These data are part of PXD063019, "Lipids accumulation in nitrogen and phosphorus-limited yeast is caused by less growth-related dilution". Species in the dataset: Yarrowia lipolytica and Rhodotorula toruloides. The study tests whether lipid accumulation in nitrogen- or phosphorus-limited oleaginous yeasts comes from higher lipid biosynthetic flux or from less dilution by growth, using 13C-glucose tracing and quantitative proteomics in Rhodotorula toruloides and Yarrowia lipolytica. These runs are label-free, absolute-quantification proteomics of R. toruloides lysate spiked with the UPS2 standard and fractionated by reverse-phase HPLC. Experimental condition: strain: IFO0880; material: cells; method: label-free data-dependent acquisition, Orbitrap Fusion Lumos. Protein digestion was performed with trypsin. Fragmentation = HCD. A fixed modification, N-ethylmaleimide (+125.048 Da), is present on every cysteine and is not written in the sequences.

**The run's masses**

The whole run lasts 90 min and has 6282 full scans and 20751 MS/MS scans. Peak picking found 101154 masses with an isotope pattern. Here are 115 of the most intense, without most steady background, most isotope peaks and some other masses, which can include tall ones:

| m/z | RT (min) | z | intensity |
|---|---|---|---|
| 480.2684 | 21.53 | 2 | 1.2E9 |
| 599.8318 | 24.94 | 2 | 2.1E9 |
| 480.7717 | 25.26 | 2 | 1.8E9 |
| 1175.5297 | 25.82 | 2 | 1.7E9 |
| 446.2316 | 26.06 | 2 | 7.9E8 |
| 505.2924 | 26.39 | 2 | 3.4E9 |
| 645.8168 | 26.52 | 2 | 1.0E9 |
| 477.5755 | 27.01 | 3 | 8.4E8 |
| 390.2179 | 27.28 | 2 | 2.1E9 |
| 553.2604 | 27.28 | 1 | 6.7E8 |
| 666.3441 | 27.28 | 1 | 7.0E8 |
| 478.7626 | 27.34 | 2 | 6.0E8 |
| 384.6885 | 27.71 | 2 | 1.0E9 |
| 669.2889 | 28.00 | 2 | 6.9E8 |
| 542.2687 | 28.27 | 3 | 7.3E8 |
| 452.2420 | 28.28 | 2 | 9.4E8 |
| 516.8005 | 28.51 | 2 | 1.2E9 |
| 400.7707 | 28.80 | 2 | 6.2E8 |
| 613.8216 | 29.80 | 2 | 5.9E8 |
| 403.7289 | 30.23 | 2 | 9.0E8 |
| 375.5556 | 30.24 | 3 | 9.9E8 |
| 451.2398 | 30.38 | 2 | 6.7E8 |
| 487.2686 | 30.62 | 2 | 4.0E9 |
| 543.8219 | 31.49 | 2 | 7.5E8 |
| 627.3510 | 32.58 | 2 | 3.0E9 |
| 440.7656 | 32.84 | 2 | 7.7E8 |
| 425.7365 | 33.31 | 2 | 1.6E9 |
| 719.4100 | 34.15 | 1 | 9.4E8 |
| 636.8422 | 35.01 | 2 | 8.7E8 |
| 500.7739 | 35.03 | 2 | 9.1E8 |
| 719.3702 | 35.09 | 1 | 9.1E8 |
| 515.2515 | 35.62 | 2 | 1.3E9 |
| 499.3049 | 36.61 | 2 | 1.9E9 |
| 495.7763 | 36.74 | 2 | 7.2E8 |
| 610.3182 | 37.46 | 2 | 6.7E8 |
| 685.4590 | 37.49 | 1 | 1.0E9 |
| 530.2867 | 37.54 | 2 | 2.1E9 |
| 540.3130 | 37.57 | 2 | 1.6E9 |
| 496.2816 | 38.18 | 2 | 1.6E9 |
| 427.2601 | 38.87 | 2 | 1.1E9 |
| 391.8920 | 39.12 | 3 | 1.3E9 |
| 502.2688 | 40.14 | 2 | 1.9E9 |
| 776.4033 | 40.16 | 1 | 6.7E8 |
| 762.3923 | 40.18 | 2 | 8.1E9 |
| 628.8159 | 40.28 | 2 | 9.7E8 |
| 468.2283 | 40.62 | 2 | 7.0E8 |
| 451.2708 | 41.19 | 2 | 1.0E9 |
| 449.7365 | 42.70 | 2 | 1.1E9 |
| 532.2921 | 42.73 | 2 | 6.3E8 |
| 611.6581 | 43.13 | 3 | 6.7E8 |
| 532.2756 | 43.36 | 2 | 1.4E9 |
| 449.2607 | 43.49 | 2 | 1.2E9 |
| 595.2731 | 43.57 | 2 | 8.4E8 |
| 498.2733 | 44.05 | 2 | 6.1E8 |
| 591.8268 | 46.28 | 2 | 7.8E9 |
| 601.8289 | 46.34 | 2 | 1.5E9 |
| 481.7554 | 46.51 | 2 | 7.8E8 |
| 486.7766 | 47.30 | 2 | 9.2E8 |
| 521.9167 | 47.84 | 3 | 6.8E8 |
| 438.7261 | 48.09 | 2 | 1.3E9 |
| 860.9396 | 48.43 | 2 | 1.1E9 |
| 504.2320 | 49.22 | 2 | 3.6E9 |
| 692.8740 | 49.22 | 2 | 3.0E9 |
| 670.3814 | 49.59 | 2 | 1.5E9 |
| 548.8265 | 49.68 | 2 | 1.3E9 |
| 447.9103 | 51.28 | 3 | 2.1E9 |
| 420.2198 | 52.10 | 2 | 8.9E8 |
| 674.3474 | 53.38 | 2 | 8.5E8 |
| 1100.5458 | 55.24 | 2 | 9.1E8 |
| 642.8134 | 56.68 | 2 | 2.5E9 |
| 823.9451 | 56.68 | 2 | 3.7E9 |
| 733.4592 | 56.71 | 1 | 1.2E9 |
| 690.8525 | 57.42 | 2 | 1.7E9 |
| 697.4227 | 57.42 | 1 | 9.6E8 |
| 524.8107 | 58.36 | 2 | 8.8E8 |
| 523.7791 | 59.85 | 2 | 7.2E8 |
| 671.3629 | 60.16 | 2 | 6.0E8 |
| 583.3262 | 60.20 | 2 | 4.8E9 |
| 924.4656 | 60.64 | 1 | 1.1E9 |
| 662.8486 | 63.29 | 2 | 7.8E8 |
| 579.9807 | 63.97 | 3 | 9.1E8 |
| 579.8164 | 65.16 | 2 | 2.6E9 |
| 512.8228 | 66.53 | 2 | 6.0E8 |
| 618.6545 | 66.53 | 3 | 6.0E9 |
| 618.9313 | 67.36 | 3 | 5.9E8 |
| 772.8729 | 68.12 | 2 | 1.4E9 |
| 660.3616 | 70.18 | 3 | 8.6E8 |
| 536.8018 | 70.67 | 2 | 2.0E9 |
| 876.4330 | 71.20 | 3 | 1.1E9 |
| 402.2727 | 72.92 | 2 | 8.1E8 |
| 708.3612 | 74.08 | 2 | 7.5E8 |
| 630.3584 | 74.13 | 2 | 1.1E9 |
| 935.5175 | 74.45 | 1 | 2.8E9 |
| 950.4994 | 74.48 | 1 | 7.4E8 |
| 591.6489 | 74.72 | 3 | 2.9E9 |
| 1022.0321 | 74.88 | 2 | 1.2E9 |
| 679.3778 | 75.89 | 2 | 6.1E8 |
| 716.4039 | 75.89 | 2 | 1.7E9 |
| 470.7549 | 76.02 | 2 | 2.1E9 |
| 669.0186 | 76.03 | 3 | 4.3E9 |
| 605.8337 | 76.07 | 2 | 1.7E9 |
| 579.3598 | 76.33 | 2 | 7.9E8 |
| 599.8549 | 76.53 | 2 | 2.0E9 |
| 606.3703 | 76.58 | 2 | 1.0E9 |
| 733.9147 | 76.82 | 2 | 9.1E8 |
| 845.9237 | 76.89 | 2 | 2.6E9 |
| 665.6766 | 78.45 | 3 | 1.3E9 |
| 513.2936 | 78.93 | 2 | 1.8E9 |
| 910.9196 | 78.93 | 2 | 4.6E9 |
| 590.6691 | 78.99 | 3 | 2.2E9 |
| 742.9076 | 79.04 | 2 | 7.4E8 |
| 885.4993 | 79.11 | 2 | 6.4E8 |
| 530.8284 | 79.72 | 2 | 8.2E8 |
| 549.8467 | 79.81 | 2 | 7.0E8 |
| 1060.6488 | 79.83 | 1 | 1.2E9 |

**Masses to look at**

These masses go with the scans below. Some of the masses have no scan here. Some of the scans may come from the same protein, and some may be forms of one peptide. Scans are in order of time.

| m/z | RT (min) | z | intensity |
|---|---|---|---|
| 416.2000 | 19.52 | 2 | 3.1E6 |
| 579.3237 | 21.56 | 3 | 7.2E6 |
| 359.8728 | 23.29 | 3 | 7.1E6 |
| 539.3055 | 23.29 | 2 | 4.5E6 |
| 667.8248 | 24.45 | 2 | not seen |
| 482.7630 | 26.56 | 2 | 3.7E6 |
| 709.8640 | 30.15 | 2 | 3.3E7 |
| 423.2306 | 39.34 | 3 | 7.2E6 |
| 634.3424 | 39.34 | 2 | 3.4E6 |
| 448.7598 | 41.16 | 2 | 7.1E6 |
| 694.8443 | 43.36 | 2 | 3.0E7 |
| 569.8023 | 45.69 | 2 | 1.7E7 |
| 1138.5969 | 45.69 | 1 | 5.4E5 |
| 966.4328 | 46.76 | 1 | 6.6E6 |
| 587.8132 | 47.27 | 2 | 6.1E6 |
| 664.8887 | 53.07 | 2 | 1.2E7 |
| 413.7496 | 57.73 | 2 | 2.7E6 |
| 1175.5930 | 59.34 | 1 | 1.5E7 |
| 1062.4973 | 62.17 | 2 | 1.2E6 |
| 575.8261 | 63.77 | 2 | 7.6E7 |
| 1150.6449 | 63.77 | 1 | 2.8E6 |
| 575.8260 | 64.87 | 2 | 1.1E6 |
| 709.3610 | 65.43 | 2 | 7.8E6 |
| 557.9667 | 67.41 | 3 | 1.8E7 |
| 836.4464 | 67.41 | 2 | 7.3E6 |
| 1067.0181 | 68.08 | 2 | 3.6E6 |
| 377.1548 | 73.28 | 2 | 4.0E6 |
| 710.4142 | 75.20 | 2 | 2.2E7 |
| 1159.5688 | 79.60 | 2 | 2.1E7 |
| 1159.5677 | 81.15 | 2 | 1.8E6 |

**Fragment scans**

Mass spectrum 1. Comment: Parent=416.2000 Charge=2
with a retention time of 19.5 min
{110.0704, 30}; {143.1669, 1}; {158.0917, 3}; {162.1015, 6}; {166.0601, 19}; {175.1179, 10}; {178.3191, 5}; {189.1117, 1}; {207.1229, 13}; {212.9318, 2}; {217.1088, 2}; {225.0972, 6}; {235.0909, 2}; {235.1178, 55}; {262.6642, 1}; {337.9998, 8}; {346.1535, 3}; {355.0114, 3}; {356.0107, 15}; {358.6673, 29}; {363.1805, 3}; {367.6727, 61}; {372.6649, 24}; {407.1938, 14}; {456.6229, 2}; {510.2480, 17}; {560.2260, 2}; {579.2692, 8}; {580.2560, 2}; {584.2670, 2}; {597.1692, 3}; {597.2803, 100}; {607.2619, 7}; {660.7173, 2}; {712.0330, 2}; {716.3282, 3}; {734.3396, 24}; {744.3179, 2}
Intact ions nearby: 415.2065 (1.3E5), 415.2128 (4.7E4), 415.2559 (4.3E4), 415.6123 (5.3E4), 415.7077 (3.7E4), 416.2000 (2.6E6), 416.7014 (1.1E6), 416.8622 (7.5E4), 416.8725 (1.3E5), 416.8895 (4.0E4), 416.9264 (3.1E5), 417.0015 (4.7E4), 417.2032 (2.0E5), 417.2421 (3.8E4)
Candidates, best first: {"PHSFGMR": 0.99}
Source protein: RHTO0S19e02322g1_1 (FGENESH: predicted gene_13.216, A0A061BL35)
Peak annotations: 110.0704: immonium H | 158.0917: y1-NH3 | 175.1179: y1 | 207.1229: a2 | 217.1088: b2-H2O | 225.0972: int HS | 235.1178: b2 | 346.1535: y3-NH3 | 358.6673: y6-H2O++ | 363.1805: y3 | 367.6727: y6++ | 407.1938: precursor-H2O++ | 510.2480: y4 | 579.2692: y5-H2O | 580.2560: y5-NH3 | 597.2803: y5 | 716.3282: y6-H2O | 734.3396: y6

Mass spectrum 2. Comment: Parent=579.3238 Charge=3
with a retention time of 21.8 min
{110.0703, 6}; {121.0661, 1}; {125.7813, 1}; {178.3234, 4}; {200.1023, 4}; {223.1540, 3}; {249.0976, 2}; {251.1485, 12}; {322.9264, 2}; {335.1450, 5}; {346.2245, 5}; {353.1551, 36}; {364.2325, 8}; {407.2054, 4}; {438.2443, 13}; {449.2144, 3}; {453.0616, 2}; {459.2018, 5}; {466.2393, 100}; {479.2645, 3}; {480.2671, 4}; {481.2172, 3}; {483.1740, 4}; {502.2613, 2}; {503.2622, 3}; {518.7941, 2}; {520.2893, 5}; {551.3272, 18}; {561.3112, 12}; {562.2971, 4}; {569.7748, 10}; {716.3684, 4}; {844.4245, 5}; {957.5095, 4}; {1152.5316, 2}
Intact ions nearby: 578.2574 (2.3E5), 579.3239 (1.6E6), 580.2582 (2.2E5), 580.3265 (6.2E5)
Candidates, best first: no peptide assigned

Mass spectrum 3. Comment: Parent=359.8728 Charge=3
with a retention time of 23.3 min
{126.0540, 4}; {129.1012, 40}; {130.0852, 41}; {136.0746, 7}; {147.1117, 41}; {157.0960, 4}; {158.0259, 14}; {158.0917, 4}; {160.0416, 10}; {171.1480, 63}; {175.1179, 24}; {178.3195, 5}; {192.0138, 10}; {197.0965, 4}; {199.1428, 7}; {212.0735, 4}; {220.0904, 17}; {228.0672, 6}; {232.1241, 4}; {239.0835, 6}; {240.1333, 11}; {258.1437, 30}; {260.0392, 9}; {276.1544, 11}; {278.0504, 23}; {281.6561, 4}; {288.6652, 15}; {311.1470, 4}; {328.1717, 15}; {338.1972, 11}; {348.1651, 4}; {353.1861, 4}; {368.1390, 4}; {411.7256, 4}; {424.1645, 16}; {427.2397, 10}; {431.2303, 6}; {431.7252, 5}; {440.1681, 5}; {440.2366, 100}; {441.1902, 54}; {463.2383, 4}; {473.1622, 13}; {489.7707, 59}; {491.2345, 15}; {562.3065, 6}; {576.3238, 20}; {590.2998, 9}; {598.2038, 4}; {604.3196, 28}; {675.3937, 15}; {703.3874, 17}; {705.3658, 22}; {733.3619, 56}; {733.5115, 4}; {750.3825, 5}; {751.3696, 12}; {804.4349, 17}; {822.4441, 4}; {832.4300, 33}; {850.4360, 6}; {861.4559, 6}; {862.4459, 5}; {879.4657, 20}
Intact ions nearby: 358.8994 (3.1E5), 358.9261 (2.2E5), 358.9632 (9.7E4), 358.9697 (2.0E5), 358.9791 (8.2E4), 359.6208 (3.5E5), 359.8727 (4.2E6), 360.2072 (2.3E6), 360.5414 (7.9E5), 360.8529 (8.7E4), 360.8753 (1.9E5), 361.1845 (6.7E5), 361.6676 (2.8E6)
Candidates, best first: {"VVGNRYLEK": 0.95}
Source protein: RHTO0S19e02322g1_1 (FGENESH: predicted gene_13.216, A0A061BL35)
Peak annotations: 129.1012: y1-H2O | 130.0852: y1-NH3 | 136.0746: immonium Y | 147.1117: y1 | 157.0960: int VG | 171.1480: a2 | 199.1428: b2 | 258.1437: y2-H2O | 276.1544: y2 | 328.1717: int GNR | 411.7256: y6++ | 427.2397: int VGNR | 431.2303: y7-H2O++ | 431.7252: y7-NH3++ | 440.2366: y7++ | 489.7707: y8++ | 491.2345: int GNRY | 804.4349: y6-H2O | 822.4441: y6 | 861.4559: y7-H2O | 862.4459: y7-NH3 | 879.4657: y7

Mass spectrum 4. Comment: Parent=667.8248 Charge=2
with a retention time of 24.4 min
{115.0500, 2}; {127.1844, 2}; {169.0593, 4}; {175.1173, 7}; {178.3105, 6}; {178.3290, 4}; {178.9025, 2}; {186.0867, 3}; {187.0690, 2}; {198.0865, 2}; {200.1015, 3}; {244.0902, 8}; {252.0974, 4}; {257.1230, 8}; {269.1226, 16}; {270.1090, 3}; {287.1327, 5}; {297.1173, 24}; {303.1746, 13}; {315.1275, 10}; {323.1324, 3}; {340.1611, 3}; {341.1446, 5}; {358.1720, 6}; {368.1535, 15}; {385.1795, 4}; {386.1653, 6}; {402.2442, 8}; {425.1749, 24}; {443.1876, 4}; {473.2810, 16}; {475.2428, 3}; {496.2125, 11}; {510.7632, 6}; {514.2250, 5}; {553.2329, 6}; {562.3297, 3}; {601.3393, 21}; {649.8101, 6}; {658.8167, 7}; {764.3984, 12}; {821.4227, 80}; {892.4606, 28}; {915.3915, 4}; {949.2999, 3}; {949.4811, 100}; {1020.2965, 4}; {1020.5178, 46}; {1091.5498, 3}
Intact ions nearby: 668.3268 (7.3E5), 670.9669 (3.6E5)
Candidates, best first: {"EGGAAGAGYQAVQR": 0.99}
Source protein: glucan endo-1,3-beta-D-glucosidase (FGENESH: predicted gene_1.298, A0A0K3C707)
Peak annotations: 115.0500: int GG | 169.0593: b2-H2O | 175.1173: y1 | 186.0867: int GGA | 187.0690: b2 | 200.1015: int QA | 244.0902: b3 | 257.1230: int GGAA | 287.1327: a4 | 297.1173: b4-H2O | 303.1746: y2 | 315.1275: b4 | 358.1720: a5 | 368.1535: b5-H2O | 386.1653: b5 | 402.2442: y3 | 425.1749: b6-H2O | 443.1876: b6 | 473.2810: y4 | 475.2428: y9++ | 496.2125: b7-H2O | 510.7632: y10++ | 514.2250: b7 | 553.2329: b8-H2O | 601.3393: y5 | 658.8167: precursor-H2O++ | 764.3984: y6 | 821.4227: y7 | 892.4606: y8 | 915.3915: b11-H2O | 949.4811: y9 | 1020.5178: y10 | 1091.5498: y11

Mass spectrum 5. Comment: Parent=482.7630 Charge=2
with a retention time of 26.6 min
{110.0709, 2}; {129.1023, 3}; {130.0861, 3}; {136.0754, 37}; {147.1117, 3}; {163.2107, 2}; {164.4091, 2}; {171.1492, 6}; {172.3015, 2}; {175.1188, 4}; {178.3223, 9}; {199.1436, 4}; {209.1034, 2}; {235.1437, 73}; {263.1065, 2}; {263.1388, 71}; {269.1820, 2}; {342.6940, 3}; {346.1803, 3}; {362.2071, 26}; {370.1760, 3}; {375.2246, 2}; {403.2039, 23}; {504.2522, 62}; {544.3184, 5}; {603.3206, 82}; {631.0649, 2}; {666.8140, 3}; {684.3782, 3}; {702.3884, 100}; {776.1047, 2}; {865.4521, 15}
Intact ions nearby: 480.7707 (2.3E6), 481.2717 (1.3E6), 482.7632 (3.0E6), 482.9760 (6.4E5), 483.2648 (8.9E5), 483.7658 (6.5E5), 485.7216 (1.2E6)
Candidates, best first: {"VYVVTGGNR": 0.99}
Source protein: BY PROTMAP: gi|647402115|emb|CDR48423.1| RHTO0S17e03268g1_1 [Rhodosporidium toruloides] (FGENESH: predicted gene_13.17, A0A0K3CT05)
Peak annotations: 136.0754: immonium Y | 171.1492: int VV-CO | 175.1188: y1 | 199.1436: int VV | 235.1437: a2 | 263.1388: b2 | 342.6940: y7-H2O++ | 346.1803: y3 | 362.2071: b3 | 403.2039: y4 | 504.2522: y5 | 603.3206: y6 | 684.3782: y7-H2O | 702.3884: y7 | 865.4521: y8

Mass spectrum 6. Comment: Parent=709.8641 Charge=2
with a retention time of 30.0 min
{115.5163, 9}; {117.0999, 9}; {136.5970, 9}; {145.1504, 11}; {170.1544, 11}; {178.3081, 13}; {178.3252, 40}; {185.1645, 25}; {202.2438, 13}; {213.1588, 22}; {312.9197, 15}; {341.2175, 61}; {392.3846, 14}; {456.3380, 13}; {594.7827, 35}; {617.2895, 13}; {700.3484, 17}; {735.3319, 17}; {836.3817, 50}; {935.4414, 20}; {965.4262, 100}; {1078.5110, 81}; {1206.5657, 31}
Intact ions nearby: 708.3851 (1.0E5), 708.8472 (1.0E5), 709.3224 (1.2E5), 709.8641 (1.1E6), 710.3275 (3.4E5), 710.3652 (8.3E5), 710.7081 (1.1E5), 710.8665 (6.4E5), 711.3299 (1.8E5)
Candidates, best first: {"IVQIETSNGNTSR": 0.90}
Source protein: Mitochondrial protein Pet127-domain containing protein (FGENESH: predicted gene_5.397, A0A0K3CIE5)
Peak annotations: 185.1645: a2 | 213.1588: b2 | 341.2175: b3 | 594.7827: y11-H2O++ | 735.3319: y7 | 836.3817: y8 | 965.4262: y9 | 1078.5110: y10 | 1206.5657: y11

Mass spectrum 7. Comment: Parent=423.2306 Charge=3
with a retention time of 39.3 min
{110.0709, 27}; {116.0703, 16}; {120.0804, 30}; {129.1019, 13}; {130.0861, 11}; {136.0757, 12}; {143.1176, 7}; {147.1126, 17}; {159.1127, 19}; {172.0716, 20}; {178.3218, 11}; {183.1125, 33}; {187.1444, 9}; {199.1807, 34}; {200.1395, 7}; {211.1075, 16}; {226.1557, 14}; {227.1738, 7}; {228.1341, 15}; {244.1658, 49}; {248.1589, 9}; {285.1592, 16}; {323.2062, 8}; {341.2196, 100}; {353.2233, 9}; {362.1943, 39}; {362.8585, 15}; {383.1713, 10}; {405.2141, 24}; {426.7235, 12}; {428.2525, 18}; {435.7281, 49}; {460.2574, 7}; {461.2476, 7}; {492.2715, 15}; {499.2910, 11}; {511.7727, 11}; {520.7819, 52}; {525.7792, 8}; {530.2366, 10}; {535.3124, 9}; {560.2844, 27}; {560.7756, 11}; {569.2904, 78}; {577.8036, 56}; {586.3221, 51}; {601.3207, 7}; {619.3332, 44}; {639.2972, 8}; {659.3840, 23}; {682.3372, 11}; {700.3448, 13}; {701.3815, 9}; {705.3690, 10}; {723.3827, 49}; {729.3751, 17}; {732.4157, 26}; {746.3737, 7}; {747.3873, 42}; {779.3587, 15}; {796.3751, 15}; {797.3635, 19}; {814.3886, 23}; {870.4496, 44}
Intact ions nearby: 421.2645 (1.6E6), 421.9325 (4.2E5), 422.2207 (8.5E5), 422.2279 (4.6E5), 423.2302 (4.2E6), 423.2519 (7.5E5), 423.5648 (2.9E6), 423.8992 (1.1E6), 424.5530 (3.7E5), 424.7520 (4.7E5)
Candidates, best first: {"LNGLFHSASPPK": 0.99}
Source protein: Mitochondrial protein Pet127-domain containing protein (FGENESH: predicted gene_5.397, A0A0K3CIE5)
Peak annotations: 110.0709: immonium H | 120.0804: immonium F | 129.1019: y1-H2O | 130.0861: y1-NH3 | 147.1126: y1 | 172.0716: int NG | 200.1395: a2 | 211.1075: b2-NH3 | 226.1557: y2-H2O | 228.1341: b2 | 244.1658: y2 | 285.1592: b3 | 323.2062: y3-H2O | 341.2196: y3 | 362.1943: y7++ | 383.1713: int HSAS | 426.7235: y8-H2O++ | 428.2525: y4 | 435.7281: y8++ | 492.2715: y9++ | 499.2910: y5 | 511.7727: y10-H2O++ | 520.7819: y10++ | 569.2904: y6-NH3 | 577.8036: y11++ | 586.3221: y6 | 705.3690: y7-H2O | 723.3827: y7 | 870.4496: y8

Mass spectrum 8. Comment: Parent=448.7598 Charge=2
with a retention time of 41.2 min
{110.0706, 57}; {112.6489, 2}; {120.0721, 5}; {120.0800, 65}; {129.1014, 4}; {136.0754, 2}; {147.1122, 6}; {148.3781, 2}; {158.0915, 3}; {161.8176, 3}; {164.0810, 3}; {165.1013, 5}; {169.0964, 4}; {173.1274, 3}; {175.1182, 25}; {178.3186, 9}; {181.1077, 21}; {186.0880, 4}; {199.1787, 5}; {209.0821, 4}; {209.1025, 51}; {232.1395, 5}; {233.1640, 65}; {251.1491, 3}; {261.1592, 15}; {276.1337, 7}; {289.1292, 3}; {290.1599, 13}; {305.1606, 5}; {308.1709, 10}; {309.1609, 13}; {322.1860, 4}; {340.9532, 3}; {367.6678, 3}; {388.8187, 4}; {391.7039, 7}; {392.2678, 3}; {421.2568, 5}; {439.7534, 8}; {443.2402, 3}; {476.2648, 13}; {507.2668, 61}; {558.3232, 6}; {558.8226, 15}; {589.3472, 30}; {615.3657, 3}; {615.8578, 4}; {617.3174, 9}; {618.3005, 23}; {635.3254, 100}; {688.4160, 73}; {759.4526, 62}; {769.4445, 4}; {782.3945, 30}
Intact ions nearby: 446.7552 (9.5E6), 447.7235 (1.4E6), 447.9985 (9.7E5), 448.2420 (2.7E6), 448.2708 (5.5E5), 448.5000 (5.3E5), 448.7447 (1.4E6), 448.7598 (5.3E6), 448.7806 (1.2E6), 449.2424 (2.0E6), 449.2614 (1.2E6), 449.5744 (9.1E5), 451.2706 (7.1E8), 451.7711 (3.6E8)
Candidates, best first: {"HAVLGLMR": 0.98}
Source protein: Short-chain dehydrogenase/reductase SDR family protein (FGENESH: predicted gene_1.637, A0A0K3CCB9)
Peak annotations: 110.0706: immonium H | 158.0915: y1-NH3 | 175.1182: y1 | 181.1077: a2 | 209.1025: b2 | 289.1292: y2-NH3 | 290.1599: b3-H2O | 308.1709: b3 | 421.2568: b4 | 439.7534: precursor-H2O++ | 476.2648: y4 | 589.3472: y5 | 688.4160: y6 | 759.4526: y7

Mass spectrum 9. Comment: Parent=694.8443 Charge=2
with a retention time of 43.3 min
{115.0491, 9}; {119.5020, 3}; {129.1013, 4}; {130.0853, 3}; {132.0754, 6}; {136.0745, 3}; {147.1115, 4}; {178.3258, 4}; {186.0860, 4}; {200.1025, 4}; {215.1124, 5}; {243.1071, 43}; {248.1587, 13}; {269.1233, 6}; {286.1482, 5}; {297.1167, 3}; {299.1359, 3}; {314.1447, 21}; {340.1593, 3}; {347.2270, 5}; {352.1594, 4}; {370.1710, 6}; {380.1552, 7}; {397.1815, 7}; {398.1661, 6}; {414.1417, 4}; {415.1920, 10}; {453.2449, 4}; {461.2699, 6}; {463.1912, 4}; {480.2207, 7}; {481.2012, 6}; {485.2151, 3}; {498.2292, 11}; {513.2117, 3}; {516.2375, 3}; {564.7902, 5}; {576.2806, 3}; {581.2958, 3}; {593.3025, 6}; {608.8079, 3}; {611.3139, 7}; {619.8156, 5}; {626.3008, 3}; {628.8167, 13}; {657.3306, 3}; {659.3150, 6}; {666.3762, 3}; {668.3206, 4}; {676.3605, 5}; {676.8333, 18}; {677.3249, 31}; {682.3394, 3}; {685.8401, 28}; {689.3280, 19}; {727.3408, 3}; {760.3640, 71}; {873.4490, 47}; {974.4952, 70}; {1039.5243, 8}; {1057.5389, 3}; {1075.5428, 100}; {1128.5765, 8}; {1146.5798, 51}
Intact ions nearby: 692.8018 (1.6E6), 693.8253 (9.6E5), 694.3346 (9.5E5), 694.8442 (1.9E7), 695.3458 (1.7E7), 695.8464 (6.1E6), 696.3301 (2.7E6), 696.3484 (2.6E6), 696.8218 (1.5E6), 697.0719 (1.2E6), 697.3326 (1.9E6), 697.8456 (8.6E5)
Candidates, best first: {"GGQATTIACNVTK": 0.99}
Source protein: Short-chain dehydrogenase/reductase SDR family protein (FGENESH: predicted gene_1.637, A0A0K3CCB9)
Peak annotations: 115.0491: b2 | 129.1013: y1-H2O | 130.0853: y1-NH3 | 147.1115: y1 | 186.0860: int GQ | 200.1025: int QA | 215.1124: a3 | 243.1071: b3 | 248.1587: y2 | 286.1482: a4 | 297.1167: b4-NH3 | 314.1447: b4 | 347.2270: y3 | 397.1815: b5-H2O | 398.1661: b5-NH3 | 414.1417: int ACN | 415.1920: b5 | 461.2699: y4 | 498.2292: b6-H2O | 513.2117: int ACNV | 516.2375: b6 | 564.7902: y10-H2O++ | 611.3139: b7-H2O | 628.8167: y11-H2O++ | 657.3306: y12-H2O++ | 685.8401: precursor-H2O++ | 689.3280: y5 | 760.3640: y6 | 873.4490: y7 | 974.4952: y8 | 1057.5389: y9-H2O | 1075.5428: y9 | 1128.5765: y10-H2O | 1146.5798: y10

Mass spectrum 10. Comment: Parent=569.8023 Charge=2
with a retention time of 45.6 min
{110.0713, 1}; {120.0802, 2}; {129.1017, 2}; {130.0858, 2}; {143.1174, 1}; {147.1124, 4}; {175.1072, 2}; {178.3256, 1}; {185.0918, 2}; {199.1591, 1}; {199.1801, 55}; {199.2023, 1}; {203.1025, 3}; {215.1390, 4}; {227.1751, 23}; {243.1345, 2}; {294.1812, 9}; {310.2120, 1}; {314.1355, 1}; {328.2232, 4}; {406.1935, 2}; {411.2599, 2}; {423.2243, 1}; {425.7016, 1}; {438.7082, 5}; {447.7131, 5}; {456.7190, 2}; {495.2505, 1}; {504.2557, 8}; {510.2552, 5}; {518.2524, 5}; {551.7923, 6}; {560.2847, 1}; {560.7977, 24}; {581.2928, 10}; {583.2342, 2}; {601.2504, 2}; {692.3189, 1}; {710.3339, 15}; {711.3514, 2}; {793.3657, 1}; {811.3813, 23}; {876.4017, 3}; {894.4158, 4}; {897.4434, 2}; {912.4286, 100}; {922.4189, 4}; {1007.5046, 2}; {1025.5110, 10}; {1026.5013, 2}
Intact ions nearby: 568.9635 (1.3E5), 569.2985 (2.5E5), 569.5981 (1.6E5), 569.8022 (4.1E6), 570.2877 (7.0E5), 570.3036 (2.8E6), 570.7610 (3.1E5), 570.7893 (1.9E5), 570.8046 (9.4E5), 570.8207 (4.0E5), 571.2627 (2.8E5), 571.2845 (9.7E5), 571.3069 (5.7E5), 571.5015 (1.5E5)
Candidates, best first: {"LLTTEASEFK": 0.99}
Source protein: Mitochondrial protein Pet127-domain containing protein (FGENESH: predicted gene_5.397, A0A0K3CIE5)
Peak annotations: 120.0802: immonium F | 129.1017: y1-H2O | 130.0858: y1-NH3 | 147.1124: y1 | 175.1072: int TT-CO | 185.0918: int TT-H2O | 199.1801: a2 | 203.1025: int TT | 215.1390: int LT | 227.1751: b2 | 294.1812: y2 | 310.2120: b3-H2O | 328.2232: b3 | 406.1935: y7++ | 411.2599: b4-H2O | 423.2243: y3 | 447.7131: y8-H2O++ | 456.7190: y8++ | 504.2557: y9-H2O++ | 510.2552: y4 | 560.7977: precursor-H2O++ | 581.2928: y5 | 692.3189: y6-H2O | 710.3339: y6 | 793.3657: y7-H2O | 811.3813: y7 | 894.4158: y8-H2O | 912.4286: y8 | 1007.5046: y9-H2O | 1025.5110: y9

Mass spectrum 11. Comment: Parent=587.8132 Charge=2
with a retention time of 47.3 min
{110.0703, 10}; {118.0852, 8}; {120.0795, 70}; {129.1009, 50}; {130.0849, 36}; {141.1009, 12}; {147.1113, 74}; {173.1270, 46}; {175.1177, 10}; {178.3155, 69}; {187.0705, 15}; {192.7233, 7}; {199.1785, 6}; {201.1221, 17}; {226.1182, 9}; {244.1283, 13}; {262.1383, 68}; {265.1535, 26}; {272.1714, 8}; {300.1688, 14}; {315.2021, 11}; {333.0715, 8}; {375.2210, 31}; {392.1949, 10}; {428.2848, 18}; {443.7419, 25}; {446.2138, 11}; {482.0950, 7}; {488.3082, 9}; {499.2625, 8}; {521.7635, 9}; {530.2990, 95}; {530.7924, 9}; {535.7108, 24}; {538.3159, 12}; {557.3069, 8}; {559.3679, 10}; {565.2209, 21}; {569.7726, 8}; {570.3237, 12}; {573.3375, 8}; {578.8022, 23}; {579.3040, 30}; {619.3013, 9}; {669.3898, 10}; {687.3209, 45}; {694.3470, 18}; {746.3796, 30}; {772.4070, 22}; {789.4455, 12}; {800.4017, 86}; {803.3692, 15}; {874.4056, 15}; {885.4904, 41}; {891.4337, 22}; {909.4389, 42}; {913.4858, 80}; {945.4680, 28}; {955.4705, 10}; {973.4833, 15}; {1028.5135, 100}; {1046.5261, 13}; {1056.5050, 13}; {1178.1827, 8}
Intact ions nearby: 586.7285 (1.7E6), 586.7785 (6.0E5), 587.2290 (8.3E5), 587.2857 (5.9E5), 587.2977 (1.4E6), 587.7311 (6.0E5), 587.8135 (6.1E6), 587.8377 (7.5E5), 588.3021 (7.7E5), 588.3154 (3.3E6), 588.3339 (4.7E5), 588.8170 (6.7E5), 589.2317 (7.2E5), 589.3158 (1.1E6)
Candidates, best first: {"DRNGPFLLDK": 0.90}
Source protein: Mitochondrial protein Pet127-domain containing protein (FGENESH: predicted gene_5.397, A0A0K3CIE5)
Peak annotations: 120.0795: immonium F | 129.1009: y1-H2O | 130.0849: y1-NH3 | 147.1113: y1 | 244.1283: y2-H2O | 262.1383: y2 | 375.2210: y3 | 392.1949: b7-NH3++ | 443.7419: y8-NH3++ | 488.3082: y4 | 530.2990: y9++ | 578.8022: precursor-H2O++ | 579.3040: precursor-NH3++ | 687.3209: b6 | 772.4070: a7 | 789.4455: y7 | 800.4017: b7 | 885.4904: y8-H2O | 913.4858: b8 | 1028.5135: b9

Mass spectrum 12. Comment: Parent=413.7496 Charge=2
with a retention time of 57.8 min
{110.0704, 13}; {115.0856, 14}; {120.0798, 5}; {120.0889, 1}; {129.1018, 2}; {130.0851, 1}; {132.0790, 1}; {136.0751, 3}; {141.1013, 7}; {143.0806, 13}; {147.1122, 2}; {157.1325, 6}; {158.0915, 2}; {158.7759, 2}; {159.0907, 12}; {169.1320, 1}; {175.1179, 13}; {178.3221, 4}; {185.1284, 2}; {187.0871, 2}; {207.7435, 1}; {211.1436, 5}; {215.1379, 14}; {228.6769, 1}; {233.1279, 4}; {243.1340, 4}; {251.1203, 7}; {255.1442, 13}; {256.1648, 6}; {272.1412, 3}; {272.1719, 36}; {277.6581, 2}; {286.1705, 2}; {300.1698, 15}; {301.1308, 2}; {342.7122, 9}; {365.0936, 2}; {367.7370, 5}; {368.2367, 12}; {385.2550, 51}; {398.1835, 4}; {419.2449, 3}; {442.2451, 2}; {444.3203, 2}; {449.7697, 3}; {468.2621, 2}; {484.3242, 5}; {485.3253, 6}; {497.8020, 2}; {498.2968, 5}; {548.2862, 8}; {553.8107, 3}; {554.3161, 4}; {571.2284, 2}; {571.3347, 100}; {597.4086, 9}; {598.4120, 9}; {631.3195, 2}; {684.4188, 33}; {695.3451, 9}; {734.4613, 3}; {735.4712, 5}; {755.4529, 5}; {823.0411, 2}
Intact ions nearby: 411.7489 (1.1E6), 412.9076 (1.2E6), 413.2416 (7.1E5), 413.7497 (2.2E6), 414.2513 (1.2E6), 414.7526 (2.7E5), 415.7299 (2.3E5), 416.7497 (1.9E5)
Candidates, best first: {"AALWIPR": 0.99}
Source protein: BY PROTMAP: gi|647402115|emb|CDR48423.1| RHTO0S17e03268g1_1 [Rhodosporidium toruloides] (FGENESH: predicted gene_13.17, A0A0K3CT05)
Peak annotations: 115.0856: a2 | 143.0806: b2 | 157.1325: int AL-CO | 158.0915: y1-NH3 | 159.0907: immonium W | 175.1179: y1 | 185.1284: int AL | 211.1436: int IP | 255.1442: y2-NH3 | 256.1648: b3 | 272.1719: y2 | 277.6581: y4-NH3++ | 286.1705: y4++ | 300.1698: int LW | 342.7122: y5++ | 385.2550: y3 | 442.2451: b4 | 571.3347: y4 | 684.4188: y5 | 755.4529: y6

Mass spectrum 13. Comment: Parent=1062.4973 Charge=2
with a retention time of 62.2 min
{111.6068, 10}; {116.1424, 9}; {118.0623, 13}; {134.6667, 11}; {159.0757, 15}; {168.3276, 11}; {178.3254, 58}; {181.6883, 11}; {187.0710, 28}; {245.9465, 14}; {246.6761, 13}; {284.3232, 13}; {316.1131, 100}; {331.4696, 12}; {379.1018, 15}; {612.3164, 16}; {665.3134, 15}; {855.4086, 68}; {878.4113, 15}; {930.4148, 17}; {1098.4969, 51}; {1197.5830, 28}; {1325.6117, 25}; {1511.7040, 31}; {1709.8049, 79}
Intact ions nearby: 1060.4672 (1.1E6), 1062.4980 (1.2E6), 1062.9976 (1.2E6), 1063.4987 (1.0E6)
Candidates, best first: {"DAEVPTWQVGYNVESSNTK": 0.99}
Source protein: Mitochondrial protein Pet127-domain containing protein (FGENESH: predicted gene_5.397, A0A0K3CIE5)
Peak annotations: 159.0757: a2 | 187.0710: b2 | 316.1131: b3 | 612.3164: int PTWQV | 665.3134: y6 | 855.4086: y15++ | 878.4113: y8 | 1098.4969: y10 | 1197.5830: y11 | 1325.6117: y12 | 1511.7040: y13 | 1709.8049: y15

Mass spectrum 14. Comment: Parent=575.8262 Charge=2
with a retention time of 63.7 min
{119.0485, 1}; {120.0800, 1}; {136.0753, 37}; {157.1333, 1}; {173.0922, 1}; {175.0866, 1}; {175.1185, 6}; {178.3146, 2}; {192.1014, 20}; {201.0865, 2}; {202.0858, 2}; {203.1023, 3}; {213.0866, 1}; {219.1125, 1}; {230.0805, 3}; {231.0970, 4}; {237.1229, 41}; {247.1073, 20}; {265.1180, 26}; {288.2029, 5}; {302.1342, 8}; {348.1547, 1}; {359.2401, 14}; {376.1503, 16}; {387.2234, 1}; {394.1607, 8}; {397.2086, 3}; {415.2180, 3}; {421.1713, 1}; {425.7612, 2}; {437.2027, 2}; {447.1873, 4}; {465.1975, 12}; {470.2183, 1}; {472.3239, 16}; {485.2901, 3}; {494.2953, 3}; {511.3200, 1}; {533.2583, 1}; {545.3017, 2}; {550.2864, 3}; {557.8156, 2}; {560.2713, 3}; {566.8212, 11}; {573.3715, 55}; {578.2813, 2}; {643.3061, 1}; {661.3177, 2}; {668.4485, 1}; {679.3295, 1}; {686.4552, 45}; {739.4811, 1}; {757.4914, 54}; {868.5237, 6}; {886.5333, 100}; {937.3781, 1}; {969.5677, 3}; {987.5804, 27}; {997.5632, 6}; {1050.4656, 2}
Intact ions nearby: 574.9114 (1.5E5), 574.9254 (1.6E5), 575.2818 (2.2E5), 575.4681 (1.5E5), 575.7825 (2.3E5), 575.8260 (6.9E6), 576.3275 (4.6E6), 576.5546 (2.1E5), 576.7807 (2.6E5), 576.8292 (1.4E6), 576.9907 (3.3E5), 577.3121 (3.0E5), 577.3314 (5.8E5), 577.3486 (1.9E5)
Candidates, best first: {"YTEALTLALR": 0.99}
Source protein: 26S proteasome regulatory subunit RPN1 (FGENESH: predicted gene_10.198, A0A0K3CM27)
Peak annotations: 136.0753: immonium Y | 173.0922: int EA-CO | 175.1185: y1 | 201.0865: int EA | 203.1023: int TE-CO | 213.0866: int TE-H2O | 231.0970: int TE | 237.1229: a2 | 247.1073: b2-H2O | 265.1180: b2 | 288.2029: y2 | 302.1342: int TEA | 359.2401: y3 | 376.1503: b3-H2O | 394.1607: b3 | 415.2180: int TEAL | 437.2027: a4 | 447.1873: b4-H2O | 465.1975: b4 | 472.3239: y4 | 485.2901: y9-H2O++ | 494.2953: y9++ | 550.2864: a5 | 560.2713: b5-H2O | 566.8212: precursor-H2O++ | 573.3715: y5 | 578.2813: b5 | 661.3177: b6-H2O | 668.4485: y6-H2O | 679.3295: b6 | 686.4552: y6 | 739.4811: y7-H2O | 757.4914: y7 | 868.5237: y8-H2O | 886.5333: y8 | 969.5677: y9-H2O | 987.5804: y9

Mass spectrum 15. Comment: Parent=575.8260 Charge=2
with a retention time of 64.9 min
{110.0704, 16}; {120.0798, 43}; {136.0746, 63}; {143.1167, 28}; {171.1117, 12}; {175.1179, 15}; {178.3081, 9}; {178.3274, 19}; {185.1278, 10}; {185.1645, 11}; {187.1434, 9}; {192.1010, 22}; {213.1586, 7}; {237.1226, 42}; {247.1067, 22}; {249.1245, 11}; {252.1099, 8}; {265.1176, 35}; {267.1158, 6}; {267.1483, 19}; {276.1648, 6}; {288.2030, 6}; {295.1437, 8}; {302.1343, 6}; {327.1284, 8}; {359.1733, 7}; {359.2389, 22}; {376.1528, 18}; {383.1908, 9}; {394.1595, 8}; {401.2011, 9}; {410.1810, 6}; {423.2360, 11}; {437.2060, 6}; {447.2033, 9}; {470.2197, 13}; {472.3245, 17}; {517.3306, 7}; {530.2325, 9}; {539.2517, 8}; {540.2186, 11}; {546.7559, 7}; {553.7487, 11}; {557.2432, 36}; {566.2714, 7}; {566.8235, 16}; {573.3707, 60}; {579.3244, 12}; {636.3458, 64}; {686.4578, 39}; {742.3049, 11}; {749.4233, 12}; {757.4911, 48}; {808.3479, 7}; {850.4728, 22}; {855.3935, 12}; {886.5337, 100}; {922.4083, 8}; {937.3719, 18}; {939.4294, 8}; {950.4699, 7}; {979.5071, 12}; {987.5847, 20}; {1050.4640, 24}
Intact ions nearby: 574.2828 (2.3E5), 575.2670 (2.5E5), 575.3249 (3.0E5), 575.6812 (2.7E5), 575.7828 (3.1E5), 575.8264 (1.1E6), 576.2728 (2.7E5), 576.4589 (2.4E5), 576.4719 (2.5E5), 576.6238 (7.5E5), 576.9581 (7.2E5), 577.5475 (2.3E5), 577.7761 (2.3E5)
Same precursor as scan 14. Shared peaks include scan 14's y2, y3, y4, y5, y6, y7, y8 and y9.
Candidates, best first: {"YTEALTLALR": 0.99}
Source protein: 26S proteasome regulatory subunit RPN1 (FGENESH: predicted gene_10.198, A0A0K3CM27)
Peak annotations: 136.0746: immonium Y | 175.1179: y1 | 185.1278: int AL | 237.1226: a2 | 247.1067: b2-H2O | 265.1176: b2 | 288.2030: y2 | 302.1343: int TEA | 359.2389: y3 | 376.1528: b3-H2O | 394.1595: b3 | 472.3245: y4 | 566.8235: precursor-H2O++ | 573.3707: y5 | 686.4578: y6 | 757.4911: y7 | 886.5337: y8 | 987.5847: y9

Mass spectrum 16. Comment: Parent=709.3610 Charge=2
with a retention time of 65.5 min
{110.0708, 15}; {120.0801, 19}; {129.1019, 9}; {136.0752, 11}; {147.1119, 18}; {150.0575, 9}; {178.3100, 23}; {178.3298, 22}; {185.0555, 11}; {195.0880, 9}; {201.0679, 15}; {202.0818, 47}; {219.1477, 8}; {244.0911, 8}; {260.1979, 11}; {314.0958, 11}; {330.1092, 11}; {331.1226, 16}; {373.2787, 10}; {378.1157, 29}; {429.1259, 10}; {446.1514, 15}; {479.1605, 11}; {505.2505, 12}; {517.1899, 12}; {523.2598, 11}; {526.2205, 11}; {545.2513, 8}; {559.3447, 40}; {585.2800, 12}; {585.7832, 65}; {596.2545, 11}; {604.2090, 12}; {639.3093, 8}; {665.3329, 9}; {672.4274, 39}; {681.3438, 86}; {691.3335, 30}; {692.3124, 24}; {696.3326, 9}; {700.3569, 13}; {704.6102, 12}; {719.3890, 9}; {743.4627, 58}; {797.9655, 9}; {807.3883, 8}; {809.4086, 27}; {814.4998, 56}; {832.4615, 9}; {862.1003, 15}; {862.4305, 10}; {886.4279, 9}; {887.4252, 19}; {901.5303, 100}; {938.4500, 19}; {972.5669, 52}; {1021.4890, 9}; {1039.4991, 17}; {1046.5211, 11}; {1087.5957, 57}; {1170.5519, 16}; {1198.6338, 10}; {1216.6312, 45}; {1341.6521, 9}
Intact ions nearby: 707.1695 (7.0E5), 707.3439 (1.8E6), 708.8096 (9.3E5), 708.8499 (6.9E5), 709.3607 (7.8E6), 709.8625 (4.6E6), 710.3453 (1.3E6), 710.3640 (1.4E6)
Candidates, best first: {"SNEDASAAIGELIK": 0.99}
Source protein: Short-chain dehydrogenase/reductase SDR family protein (FGENESH: predicted gene_1.637, A0A0K3CCB9)
Peak annotations: 129.1019: y1-H2O | 147.1119: y1 | 185.0555: b2-NH3 | 202.0818: b2 | 244.0911: int NE | 260.1979: y2 | 314.0958: b3-NH3 | 331.1226: b3 | 373.2787: y3 | 429.1259: b4-NH3 | 446.1514: b4 | 517.1899: b5 | 559.3447: y5 | 672.4274: y6 | 700.3569: precursor-H2O++ | 743.4627: y7 | 814.4998: y8 | 901.5303: y9 | 972.5669: y10 | 1087.5957: y11 | 1198.6338: y12-H2O | 1216.6312: y12

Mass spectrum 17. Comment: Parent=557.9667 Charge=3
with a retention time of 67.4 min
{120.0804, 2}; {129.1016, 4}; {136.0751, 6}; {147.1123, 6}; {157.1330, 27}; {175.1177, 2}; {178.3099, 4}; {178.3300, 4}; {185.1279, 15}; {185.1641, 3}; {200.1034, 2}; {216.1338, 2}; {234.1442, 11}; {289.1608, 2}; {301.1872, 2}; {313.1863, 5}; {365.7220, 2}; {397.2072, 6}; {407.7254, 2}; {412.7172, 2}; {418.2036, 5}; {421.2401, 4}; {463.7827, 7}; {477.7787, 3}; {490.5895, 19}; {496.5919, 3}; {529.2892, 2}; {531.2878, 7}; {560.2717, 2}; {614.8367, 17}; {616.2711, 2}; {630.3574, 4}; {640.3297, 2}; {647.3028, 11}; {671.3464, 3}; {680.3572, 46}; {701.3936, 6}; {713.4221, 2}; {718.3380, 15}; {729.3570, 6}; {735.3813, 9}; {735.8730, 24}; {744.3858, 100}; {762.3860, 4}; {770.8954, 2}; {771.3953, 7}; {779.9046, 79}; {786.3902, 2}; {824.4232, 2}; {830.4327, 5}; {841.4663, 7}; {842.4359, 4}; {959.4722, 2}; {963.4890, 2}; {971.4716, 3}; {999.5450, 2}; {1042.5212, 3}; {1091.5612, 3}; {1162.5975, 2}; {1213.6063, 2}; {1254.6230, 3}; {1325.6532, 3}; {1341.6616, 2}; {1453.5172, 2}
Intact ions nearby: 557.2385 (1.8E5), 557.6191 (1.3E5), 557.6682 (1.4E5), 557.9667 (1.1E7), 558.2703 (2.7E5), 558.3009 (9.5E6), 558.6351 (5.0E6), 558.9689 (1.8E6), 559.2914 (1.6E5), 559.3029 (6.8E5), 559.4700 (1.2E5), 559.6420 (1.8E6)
Candidates, best first: {"LAQMLRQLASYYSK": 0.99}
Source protein: 26S proteasome regulatory subunit RPN1 (FGENESH: predicted gene_10.198, A0A0K3CM27)
Peak annotations: 129.1016: y1-H2O | 136.0751: immonium Y | 147.1123: y1 | 157.1330: a2 | 185.1279: b2 | 200.1034: int AQ | 216.1338: y2-H2O | 234.1442: y2 | 313.1863: b3 | 397.2072: y3 | 421.2401: b7++ | 477.7787: b8++ | 496.5919: y12+++ | 529.2892: int QMLR | 560.2717: y4 | 614.8367: y10++ | 647.3028: y5 | 671.3464: y11-H2O++ | 680.3572: y11++ | 718.3380: y6 | 735.3813: y12-H2O++ | 735.8730: y12-NH3++ | 744.3858: y12++ | 770.8954: y13-H2O++ | 771.3953: y13-NH3++ | 779.9046: y13++ | 841.4663: b7 | 959.4722: y8

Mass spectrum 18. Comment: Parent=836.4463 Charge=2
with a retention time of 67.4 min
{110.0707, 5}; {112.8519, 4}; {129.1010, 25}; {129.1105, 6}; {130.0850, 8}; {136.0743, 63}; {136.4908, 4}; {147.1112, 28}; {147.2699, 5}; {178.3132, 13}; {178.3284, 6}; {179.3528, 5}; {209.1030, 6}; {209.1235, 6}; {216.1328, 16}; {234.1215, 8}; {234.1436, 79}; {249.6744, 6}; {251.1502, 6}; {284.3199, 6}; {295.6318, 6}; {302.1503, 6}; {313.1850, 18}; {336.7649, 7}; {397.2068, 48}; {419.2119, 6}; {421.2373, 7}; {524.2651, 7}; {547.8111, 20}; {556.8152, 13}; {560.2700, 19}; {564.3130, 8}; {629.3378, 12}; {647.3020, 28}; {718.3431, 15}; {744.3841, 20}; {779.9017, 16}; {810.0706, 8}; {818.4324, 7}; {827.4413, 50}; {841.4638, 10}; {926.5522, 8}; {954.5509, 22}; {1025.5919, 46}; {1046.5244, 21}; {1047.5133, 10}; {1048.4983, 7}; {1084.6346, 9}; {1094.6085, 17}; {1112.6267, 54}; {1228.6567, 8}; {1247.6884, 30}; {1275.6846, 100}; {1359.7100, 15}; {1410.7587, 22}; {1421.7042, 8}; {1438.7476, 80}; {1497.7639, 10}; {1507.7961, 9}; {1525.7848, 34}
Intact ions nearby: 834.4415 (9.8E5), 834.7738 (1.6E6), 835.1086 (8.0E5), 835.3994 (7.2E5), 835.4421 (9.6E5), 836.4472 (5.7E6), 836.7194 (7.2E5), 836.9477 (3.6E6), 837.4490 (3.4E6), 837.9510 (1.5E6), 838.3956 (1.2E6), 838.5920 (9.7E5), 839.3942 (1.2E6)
The same neutral mass as scan 17, at another charge and at about the same time. Shared peaks include scan 17's y1, y2, y3, y4, y5, y6, y12++ and y13++.
Candidates, best first: {"LAQMLRQLASYYSK": 0.99}
Source protein: 26S proteasome regulatory subunit RPN1 (FGENESH: predicted gene_10.198, A0A0K3CM27)
Peak annotations: 129.1010: y1-H2O | 130.0850: y1-NH3 | 136.0743: immonium Y | 147.1112: y1 | 216.1328: y2-H2O | 234.1436: y2 | 313.1850: b3 | 397.2068: y3 | 421.2373: b7++ | 547.8111: b10-H2O++ | 556.8152: b10++ | 560.2700: y4 | 629.3378: b11-H2O++ | 647.3020: y5 | 718.3431: y6 | 744.3841: y12++ | 779.9017: y13++ | 827.4413: precursor-H2O++ | 841.4638: b7 | 926.5522: a8 | 954.5509: b8 | 1025.5919: b9 | 1094.6085: b10-H2O | 1112.6267: b10 | 1228.6567: y10 | 1247.6884: a11 | 1275.6846: b11 | 1359.7100: y11 | 1410.7587: a12 | 1421.7042: b12-NH3 | 1438.7476: b12 | 1525.7848: b13

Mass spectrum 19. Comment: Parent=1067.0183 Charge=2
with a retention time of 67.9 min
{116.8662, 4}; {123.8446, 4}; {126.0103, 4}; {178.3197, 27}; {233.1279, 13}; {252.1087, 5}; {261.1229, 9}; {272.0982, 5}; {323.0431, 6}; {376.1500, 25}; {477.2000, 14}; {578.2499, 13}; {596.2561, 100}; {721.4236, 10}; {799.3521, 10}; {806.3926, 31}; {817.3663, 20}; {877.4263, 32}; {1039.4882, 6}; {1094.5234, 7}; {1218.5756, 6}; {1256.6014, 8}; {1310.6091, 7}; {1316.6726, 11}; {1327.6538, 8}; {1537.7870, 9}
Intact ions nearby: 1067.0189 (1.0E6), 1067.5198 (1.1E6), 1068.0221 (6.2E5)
Candidates, best first: {"TVSTENNAPQTLAPIPYDTT": 0.60}
Source protein: RHTO0S19e02322g1_1 (FGENESH: predicted gene_13.216, A0A061BL35), if the peptide is right
Peak annotations: 233.1279: int PY-CO | 261.1229: int PY | 376.1500: int PYD | 477.2000: int PYDT | 578.2499: y5-H2O | 596.2561: y5 | 799.3521: b8-H2O | 806.3926: y7 | 817.3663: b8 | 877.4263: y8 | 1256.6014: b12 | 1310.6091: b13-NH3 | 1316.6726: y12 | 1327.6538: b13 | 1537.7870: b15

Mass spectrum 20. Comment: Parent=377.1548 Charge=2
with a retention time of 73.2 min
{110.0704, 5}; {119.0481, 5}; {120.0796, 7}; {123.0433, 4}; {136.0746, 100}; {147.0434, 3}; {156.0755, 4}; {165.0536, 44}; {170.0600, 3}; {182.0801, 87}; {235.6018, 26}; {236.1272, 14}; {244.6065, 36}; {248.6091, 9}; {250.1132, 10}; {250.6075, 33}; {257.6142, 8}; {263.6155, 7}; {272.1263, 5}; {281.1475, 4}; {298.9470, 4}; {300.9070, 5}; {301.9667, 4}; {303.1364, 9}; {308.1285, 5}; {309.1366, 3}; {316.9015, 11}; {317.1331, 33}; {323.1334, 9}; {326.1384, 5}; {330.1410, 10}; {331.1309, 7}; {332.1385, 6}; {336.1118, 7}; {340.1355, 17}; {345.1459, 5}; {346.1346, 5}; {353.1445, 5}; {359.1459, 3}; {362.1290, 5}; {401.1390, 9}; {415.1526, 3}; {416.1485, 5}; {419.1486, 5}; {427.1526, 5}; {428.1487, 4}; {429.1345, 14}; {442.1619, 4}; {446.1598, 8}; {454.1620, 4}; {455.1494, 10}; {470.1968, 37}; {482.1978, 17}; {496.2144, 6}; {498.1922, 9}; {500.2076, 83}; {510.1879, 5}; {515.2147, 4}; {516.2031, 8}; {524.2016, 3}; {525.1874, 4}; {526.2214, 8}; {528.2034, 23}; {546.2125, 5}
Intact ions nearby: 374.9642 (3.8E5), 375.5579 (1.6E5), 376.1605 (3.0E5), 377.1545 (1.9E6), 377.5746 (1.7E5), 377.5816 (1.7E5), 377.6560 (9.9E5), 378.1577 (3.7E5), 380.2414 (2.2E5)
Candidates, best first: no confident match

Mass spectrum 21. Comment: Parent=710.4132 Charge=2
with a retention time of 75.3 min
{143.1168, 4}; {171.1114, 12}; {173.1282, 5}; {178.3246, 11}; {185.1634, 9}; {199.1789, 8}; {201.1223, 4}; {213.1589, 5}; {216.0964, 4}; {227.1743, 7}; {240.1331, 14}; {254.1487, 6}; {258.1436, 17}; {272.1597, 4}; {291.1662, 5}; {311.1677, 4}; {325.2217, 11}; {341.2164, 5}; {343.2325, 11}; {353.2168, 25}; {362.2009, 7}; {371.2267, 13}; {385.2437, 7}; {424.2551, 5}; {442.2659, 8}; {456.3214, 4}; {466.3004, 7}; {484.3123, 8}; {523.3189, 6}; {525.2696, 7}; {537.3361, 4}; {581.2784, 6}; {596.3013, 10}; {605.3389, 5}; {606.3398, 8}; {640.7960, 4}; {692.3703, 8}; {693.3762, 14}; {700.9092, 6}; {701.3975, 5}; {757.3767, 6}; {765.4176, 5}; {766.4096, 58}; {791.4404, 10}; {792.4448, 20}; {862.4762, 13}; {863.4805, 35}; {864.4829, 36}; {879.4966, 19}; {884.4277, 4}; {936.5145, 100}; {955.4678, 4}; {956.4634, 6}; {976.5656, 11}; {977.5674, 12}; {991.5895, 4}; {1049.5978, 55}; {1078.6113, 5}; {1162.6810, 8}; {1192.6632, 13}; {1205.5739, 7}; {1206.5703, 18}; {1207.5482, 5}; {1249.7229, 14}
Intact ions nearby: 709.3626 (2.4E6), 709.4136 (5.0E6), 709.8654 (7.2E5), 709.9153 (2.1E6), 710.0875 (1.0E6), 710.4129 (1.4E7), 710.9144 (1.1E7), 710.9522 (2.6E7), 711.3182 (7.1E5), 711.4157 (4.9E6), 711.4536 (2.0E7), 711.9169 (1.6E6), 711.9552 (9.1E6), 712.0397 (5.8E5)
Candidates, best first: {"VASIIGIGIAYAGSK": 0.99}
Source protein: 26S proteasome regulatory subunit RPN1 (FGENESH: predicted gene_10.198, A0A0K3CM27)
Peak annotations: 143.1168: a2 | 171.1114: b2 | 173.1282: int SI-CO | 201.1223: int SI | 216.0964: int AGS | 240.1331: b3-H2O | 254.1487: int ASI-H2O | 258.1436: b3 | 272.1597: int ASI | 291.1662: y3 | 343.2325: a4 | 353.2168: b4-H2O | 362.2009: y4 | 371.2267: b4 | 385.2437: int ASII | 466.3004: b5-H2O | 484.3123: b5 | 523.3189: b6-H2O | 525.2696: y5 | 596.3013: y6 | 692.3703: y7-NH3 | 701.3975: precursor-H2O++ | 766.4096: y8 | 862.4762: y9-NH3 | 879.4966: y9 | 936.5145: y10 | 1049.5978: y11 | 1162.6810: y12 | 1249.7229: y13
Apparently also in the isolation window: LLNTLAVSPSVFR/2 at m/z 708.91, with 227.1743: b2 | 341.2164: b3 | 442.2659: b4 | 605.3389: y5 | 791.4404: y7

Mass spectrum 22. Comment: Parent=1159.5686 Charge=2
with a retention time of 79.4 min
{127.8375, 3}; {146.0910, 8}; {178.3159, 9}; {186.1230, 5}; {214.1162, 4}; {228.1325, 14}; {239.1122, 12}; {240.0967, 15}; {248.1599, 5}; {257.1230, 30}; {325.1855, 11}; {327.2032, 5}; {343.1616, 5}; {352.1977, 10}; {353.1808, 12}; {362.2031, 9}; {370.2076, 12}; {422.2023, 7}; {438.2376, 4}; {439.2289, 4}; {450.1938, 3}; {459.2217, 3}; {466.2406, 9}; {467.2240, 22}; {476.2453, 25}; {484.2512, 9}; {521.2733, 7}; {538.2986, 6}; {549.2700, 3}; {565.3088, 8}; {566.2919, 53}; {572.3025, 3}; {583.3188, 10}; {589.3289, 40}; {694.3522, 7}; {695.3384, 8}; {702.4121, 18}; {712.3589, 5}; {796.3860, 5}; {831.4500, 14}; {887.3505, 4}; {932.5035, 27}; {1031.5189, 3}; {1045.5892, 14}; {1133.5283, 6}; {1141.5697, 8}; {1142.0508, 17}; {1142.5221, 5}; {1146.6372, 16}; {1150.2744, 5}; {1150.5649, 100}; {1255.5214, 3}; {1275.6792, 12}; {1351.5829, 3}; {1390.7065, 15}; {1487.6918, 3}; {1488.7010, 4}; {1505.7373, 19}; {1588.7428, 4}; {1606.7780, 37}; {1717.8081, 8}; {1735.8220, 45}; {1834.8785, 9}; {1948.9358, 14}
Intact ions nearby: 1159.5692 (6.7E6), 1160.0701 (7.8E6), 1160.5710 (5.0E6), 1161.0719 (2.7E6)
Candidates, best first: {"QQINVETDDETLTEILNNTK": 0.99}
Source protein: 26S proteasome regulatory subunit RPN1 (FGENESH: predicted gene_10.198, A0A0K3CM27)
Peak annotations: 186.1230: int NV-CO | 214.1162: int NV | 228.1325: int IN | 239.1122: b2-H2O | 240.0967: b2-NH3 | 248.1599: y2 | 257.1230: b2 | 327.2032: int INV | 343.1616: int NVE | 352.1977: b3-H2O | 353.1808: b3-NH3 | 362.2031: y3 | 370.2076: b3 | 459.2217: y4-NH3 | 466.2406: b4-H2O | 467.2240: b4-NH3 | 476.2453: y4 | 484.2512: b4 | 565.3088: b5-H2O | 566.2919: b5-NH3 | 572.3025: y5-NH3 | 583.3188: b5 | 589.3289: y5 | 694.3522: b6-H2O | 695.3384: b6-NH3 | 702.4121: y6 | 712.3589: b6 | 796.3860: b7-NH3 | 831.4500: y7 | 932.5035: y8 | 1031.5189: y18++ | 1045.5892: y9 | 1146.6372: y10 | 1150.5649: precursor-H2O++ | 1275.6792: y11 | 1390.7065: y12 | 1487.6918: b13 | 1488.7010: y13-NH3 | 1505.7373: y13 | 1606.7780: y14 | 1717.8081: y15-H2O | 1735.8220: y15 | 1834.8785: y16 | 1948.9358: y17

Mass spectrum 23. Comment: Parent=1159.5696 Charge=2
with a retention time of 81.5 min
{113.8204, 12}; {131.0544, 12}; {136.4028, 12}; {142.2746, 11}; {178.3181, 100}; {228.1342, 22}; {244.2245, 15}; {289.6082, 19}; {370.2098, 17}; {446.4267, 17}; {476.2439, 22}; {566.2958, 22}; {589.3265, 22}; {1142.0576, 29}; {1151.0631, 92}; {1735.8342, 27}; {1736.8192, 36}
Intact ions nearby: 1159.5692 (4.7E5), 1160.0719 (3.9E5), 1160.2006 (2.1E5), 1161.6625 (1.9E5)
Same precursor as scan 22, but 2 min later. The peaks in common include scan 22's b3, y4, y5 and y15.
Candidates, best first: {"QQINVETDDETLTEILNNTK": 0.60}
Source protein: 26S proteasome regulatory subunit RPN1 (FGENESH: predicted gene_10.198, A0A0K3CM27), if the peptide is right
Peak annotations: 228.1342: int IN | 370.2098: b3 | 476.2439: y4 | 566.2958: b5-NH3 | 589.3265: y5 | 1151.0631: precursor-NH3++ | 1735.8342: y15

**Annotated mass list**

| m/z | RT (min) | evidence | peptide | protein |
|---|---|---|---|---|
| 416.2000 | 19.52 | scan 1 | PHSFGMR | RHTO0S19e02322g1_1 (A0A061BL35) |
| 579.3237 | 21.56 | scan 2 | no label | - |
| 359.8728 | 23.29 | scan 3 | VVGNRYLEK | RHTO0S19e02322g1_1 (A0A061BL35) |
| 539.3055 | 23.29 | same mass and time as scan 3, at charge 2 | VVGNRYLEK | RHTO0S19e02322g1_1 (A0A061BL35) |
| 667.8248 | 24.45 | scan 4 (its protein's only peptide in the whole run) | EGGAAGAGYQAVQR | glucan endo-1,3-beta-D-glucosidase (A0A0K3C707) (rests on one peptide) |
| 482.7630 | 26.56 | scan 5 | VYVVTGGNR | BY PROTMAP: gi|647402115|emb|CDR48423.1| RHTO0S17e03268g1_1 [Rhodosporidium toruloides] (A0A0K3CT05) |
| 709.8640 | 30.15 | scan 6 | IVQIETSNGNTSR | Mitochondrial protein Pet127-domain containing protein (A0A0K3CIE5) |
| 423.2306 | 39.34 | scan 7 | LNGLFHSASPPK | Mitochondrial protein Pet127-domain containing protein (A0A0K3CIE5) |
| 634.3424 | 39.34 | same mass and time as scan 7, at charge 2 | LNGLFHSASPPK | Mitochondrial protein Pet127-domain containing protein (A0A0K3CIE5) |
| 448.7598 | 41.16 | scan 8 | HAVLGLMR | Short-chain dehydrogenase/reductase SDR family protein (A0A0K3CCB9) |
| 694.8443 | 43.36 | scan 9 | GGQATTIACNVTK | Short-chain dehydrogenase/reductase SDR family protein (A0A0K3CCB9) |
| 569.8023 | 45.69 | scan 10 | LLTTEASEFK | Mitochondrial protein Pet127-domain containing protein (A0A0K3CIE5) |
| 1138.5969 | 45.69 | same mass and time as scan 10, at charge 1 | LLTTEASEFK | Mitochondrial protein Pet127-domain containing protein (A0A0K3CIE5) |
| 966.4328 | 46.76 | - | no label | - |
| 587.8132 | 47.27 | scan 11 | DRNGPFLLDK | Mitochondrial protein Pet127-domain containing protein (A0A0K3CIE5) |
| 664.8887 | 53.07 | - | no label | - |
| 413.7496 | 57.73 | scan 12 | AALWIPR | BY PROTMAP: gi|647402115|emb|CDR48423.1| RHTO0S17e03268g1_1 [Rhodosporidium toruloides] (A0A0K3CT05) |
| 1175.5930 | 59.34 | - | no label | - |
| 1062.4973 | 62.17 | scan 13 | DAEVPTWQVGYNVESSNTK | Mitochondrial protein Pet127-domain containing protein (A0A0K3CIE5) |
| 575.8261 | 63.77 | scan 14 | YTEALTLALR | 26S proteasome regulatory subunit RPN1 (A0A0K3CM27) |
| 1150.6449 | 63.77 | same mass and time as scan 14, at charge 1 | YTEALTLALR | 26S proteasome regulatory subunit RPN1 (A0A0K3CM27) |
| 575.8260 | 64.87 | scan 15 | YTEALTLALR | 26S proteasome regulatory subunit RPN1 (A0A0K3CM27) |
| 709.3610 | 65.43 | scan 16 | SNEDASAAIGELIK | Short-chain dehydrogenase/reductase SDR family protein (A0A0K3CCB9) |
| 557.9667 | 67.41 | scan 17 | LAQMLRQLASYYSK | 26S proteasome regulatory subunit RPN1 (A0A0K3CM27) |
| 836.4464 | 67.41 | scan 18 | LAQMLRQLASYYSK | 26S proteasome regulatory subunit RPN1 (A0A0K3CM27) |
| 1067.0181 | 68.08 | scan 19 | TVSTENNAPQTLAPIPYDTT (uncertain) | RHTO0S19e02322g1_1 (A0A061BL35), if the peptide is right |
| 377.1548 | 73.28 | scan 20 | no label | - |
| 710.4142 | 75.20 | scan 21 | VASIIGIGIAYAGSK | 26S proteasome regulatory subunit RPN1 (A0A0K3CM27) |
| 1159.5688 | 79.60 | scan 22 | QQINVETDDETLTEILNNTK | 26S proteasome regulatory subunit RPN1 (A0A0K3CM27) |
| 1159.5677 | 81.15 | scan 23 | QQINVETDDETLTEILNNTK (uncertain) | 26S proteasome regulatory subunit RPN1 (A0A0K3CM27), if the peptide is right |

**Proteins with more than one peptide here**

- Scans 1 and 3: 2 peptides of RHTO0S19e02322g1_1 (FGENESH: predicted gene_13.216, A0A061BL35). These scans cover residues 2-8 and 79-87 of its 160 residues. Scan 19 may belong here too.
- Scans 5 and 12: 2 peptides of BY PROTMAP: gi|647402115|emb|CDR48423.1| RHTO0S17e03268g1_1 [Rhodosporidium toruloides] (FGENESH: predicted gene_13.17, A0A0K3CT05). These scans cover residues 33-41 and 152-158 of its 277 residues.
- Scans 6, 7, 10, 11 and 13: 5 peptides of Mitochondrial protein Pet127-domain containing protein (FGENESH: predicted gene_5.397, A0A0K3CIE5). These scans cover residues 206-217, 309-321, 332-341, 608-617 and 879-897 of its 1017 residues.
- Scans 8, 9 and 16: 3 peptides of Short-chain dehydrogenase/reductase SDR family protein (FGENESH: predicted gene_1.637, A0A0K3CCB9). These scans cover residues 3-16, 94-106 and 211-218 of its 340 residues.
- Scans 14, 15, 17, 18, 21 and 22: 4 peptides of 26S proteasome regulatory subunit RPN1 (FGENESH: predicted gene_10.198, A0A0K3CM27). These scans cover residues 309-318, 348-367, 520-534 and 762-775 of its 940 residues. Scan 23 may belong here too.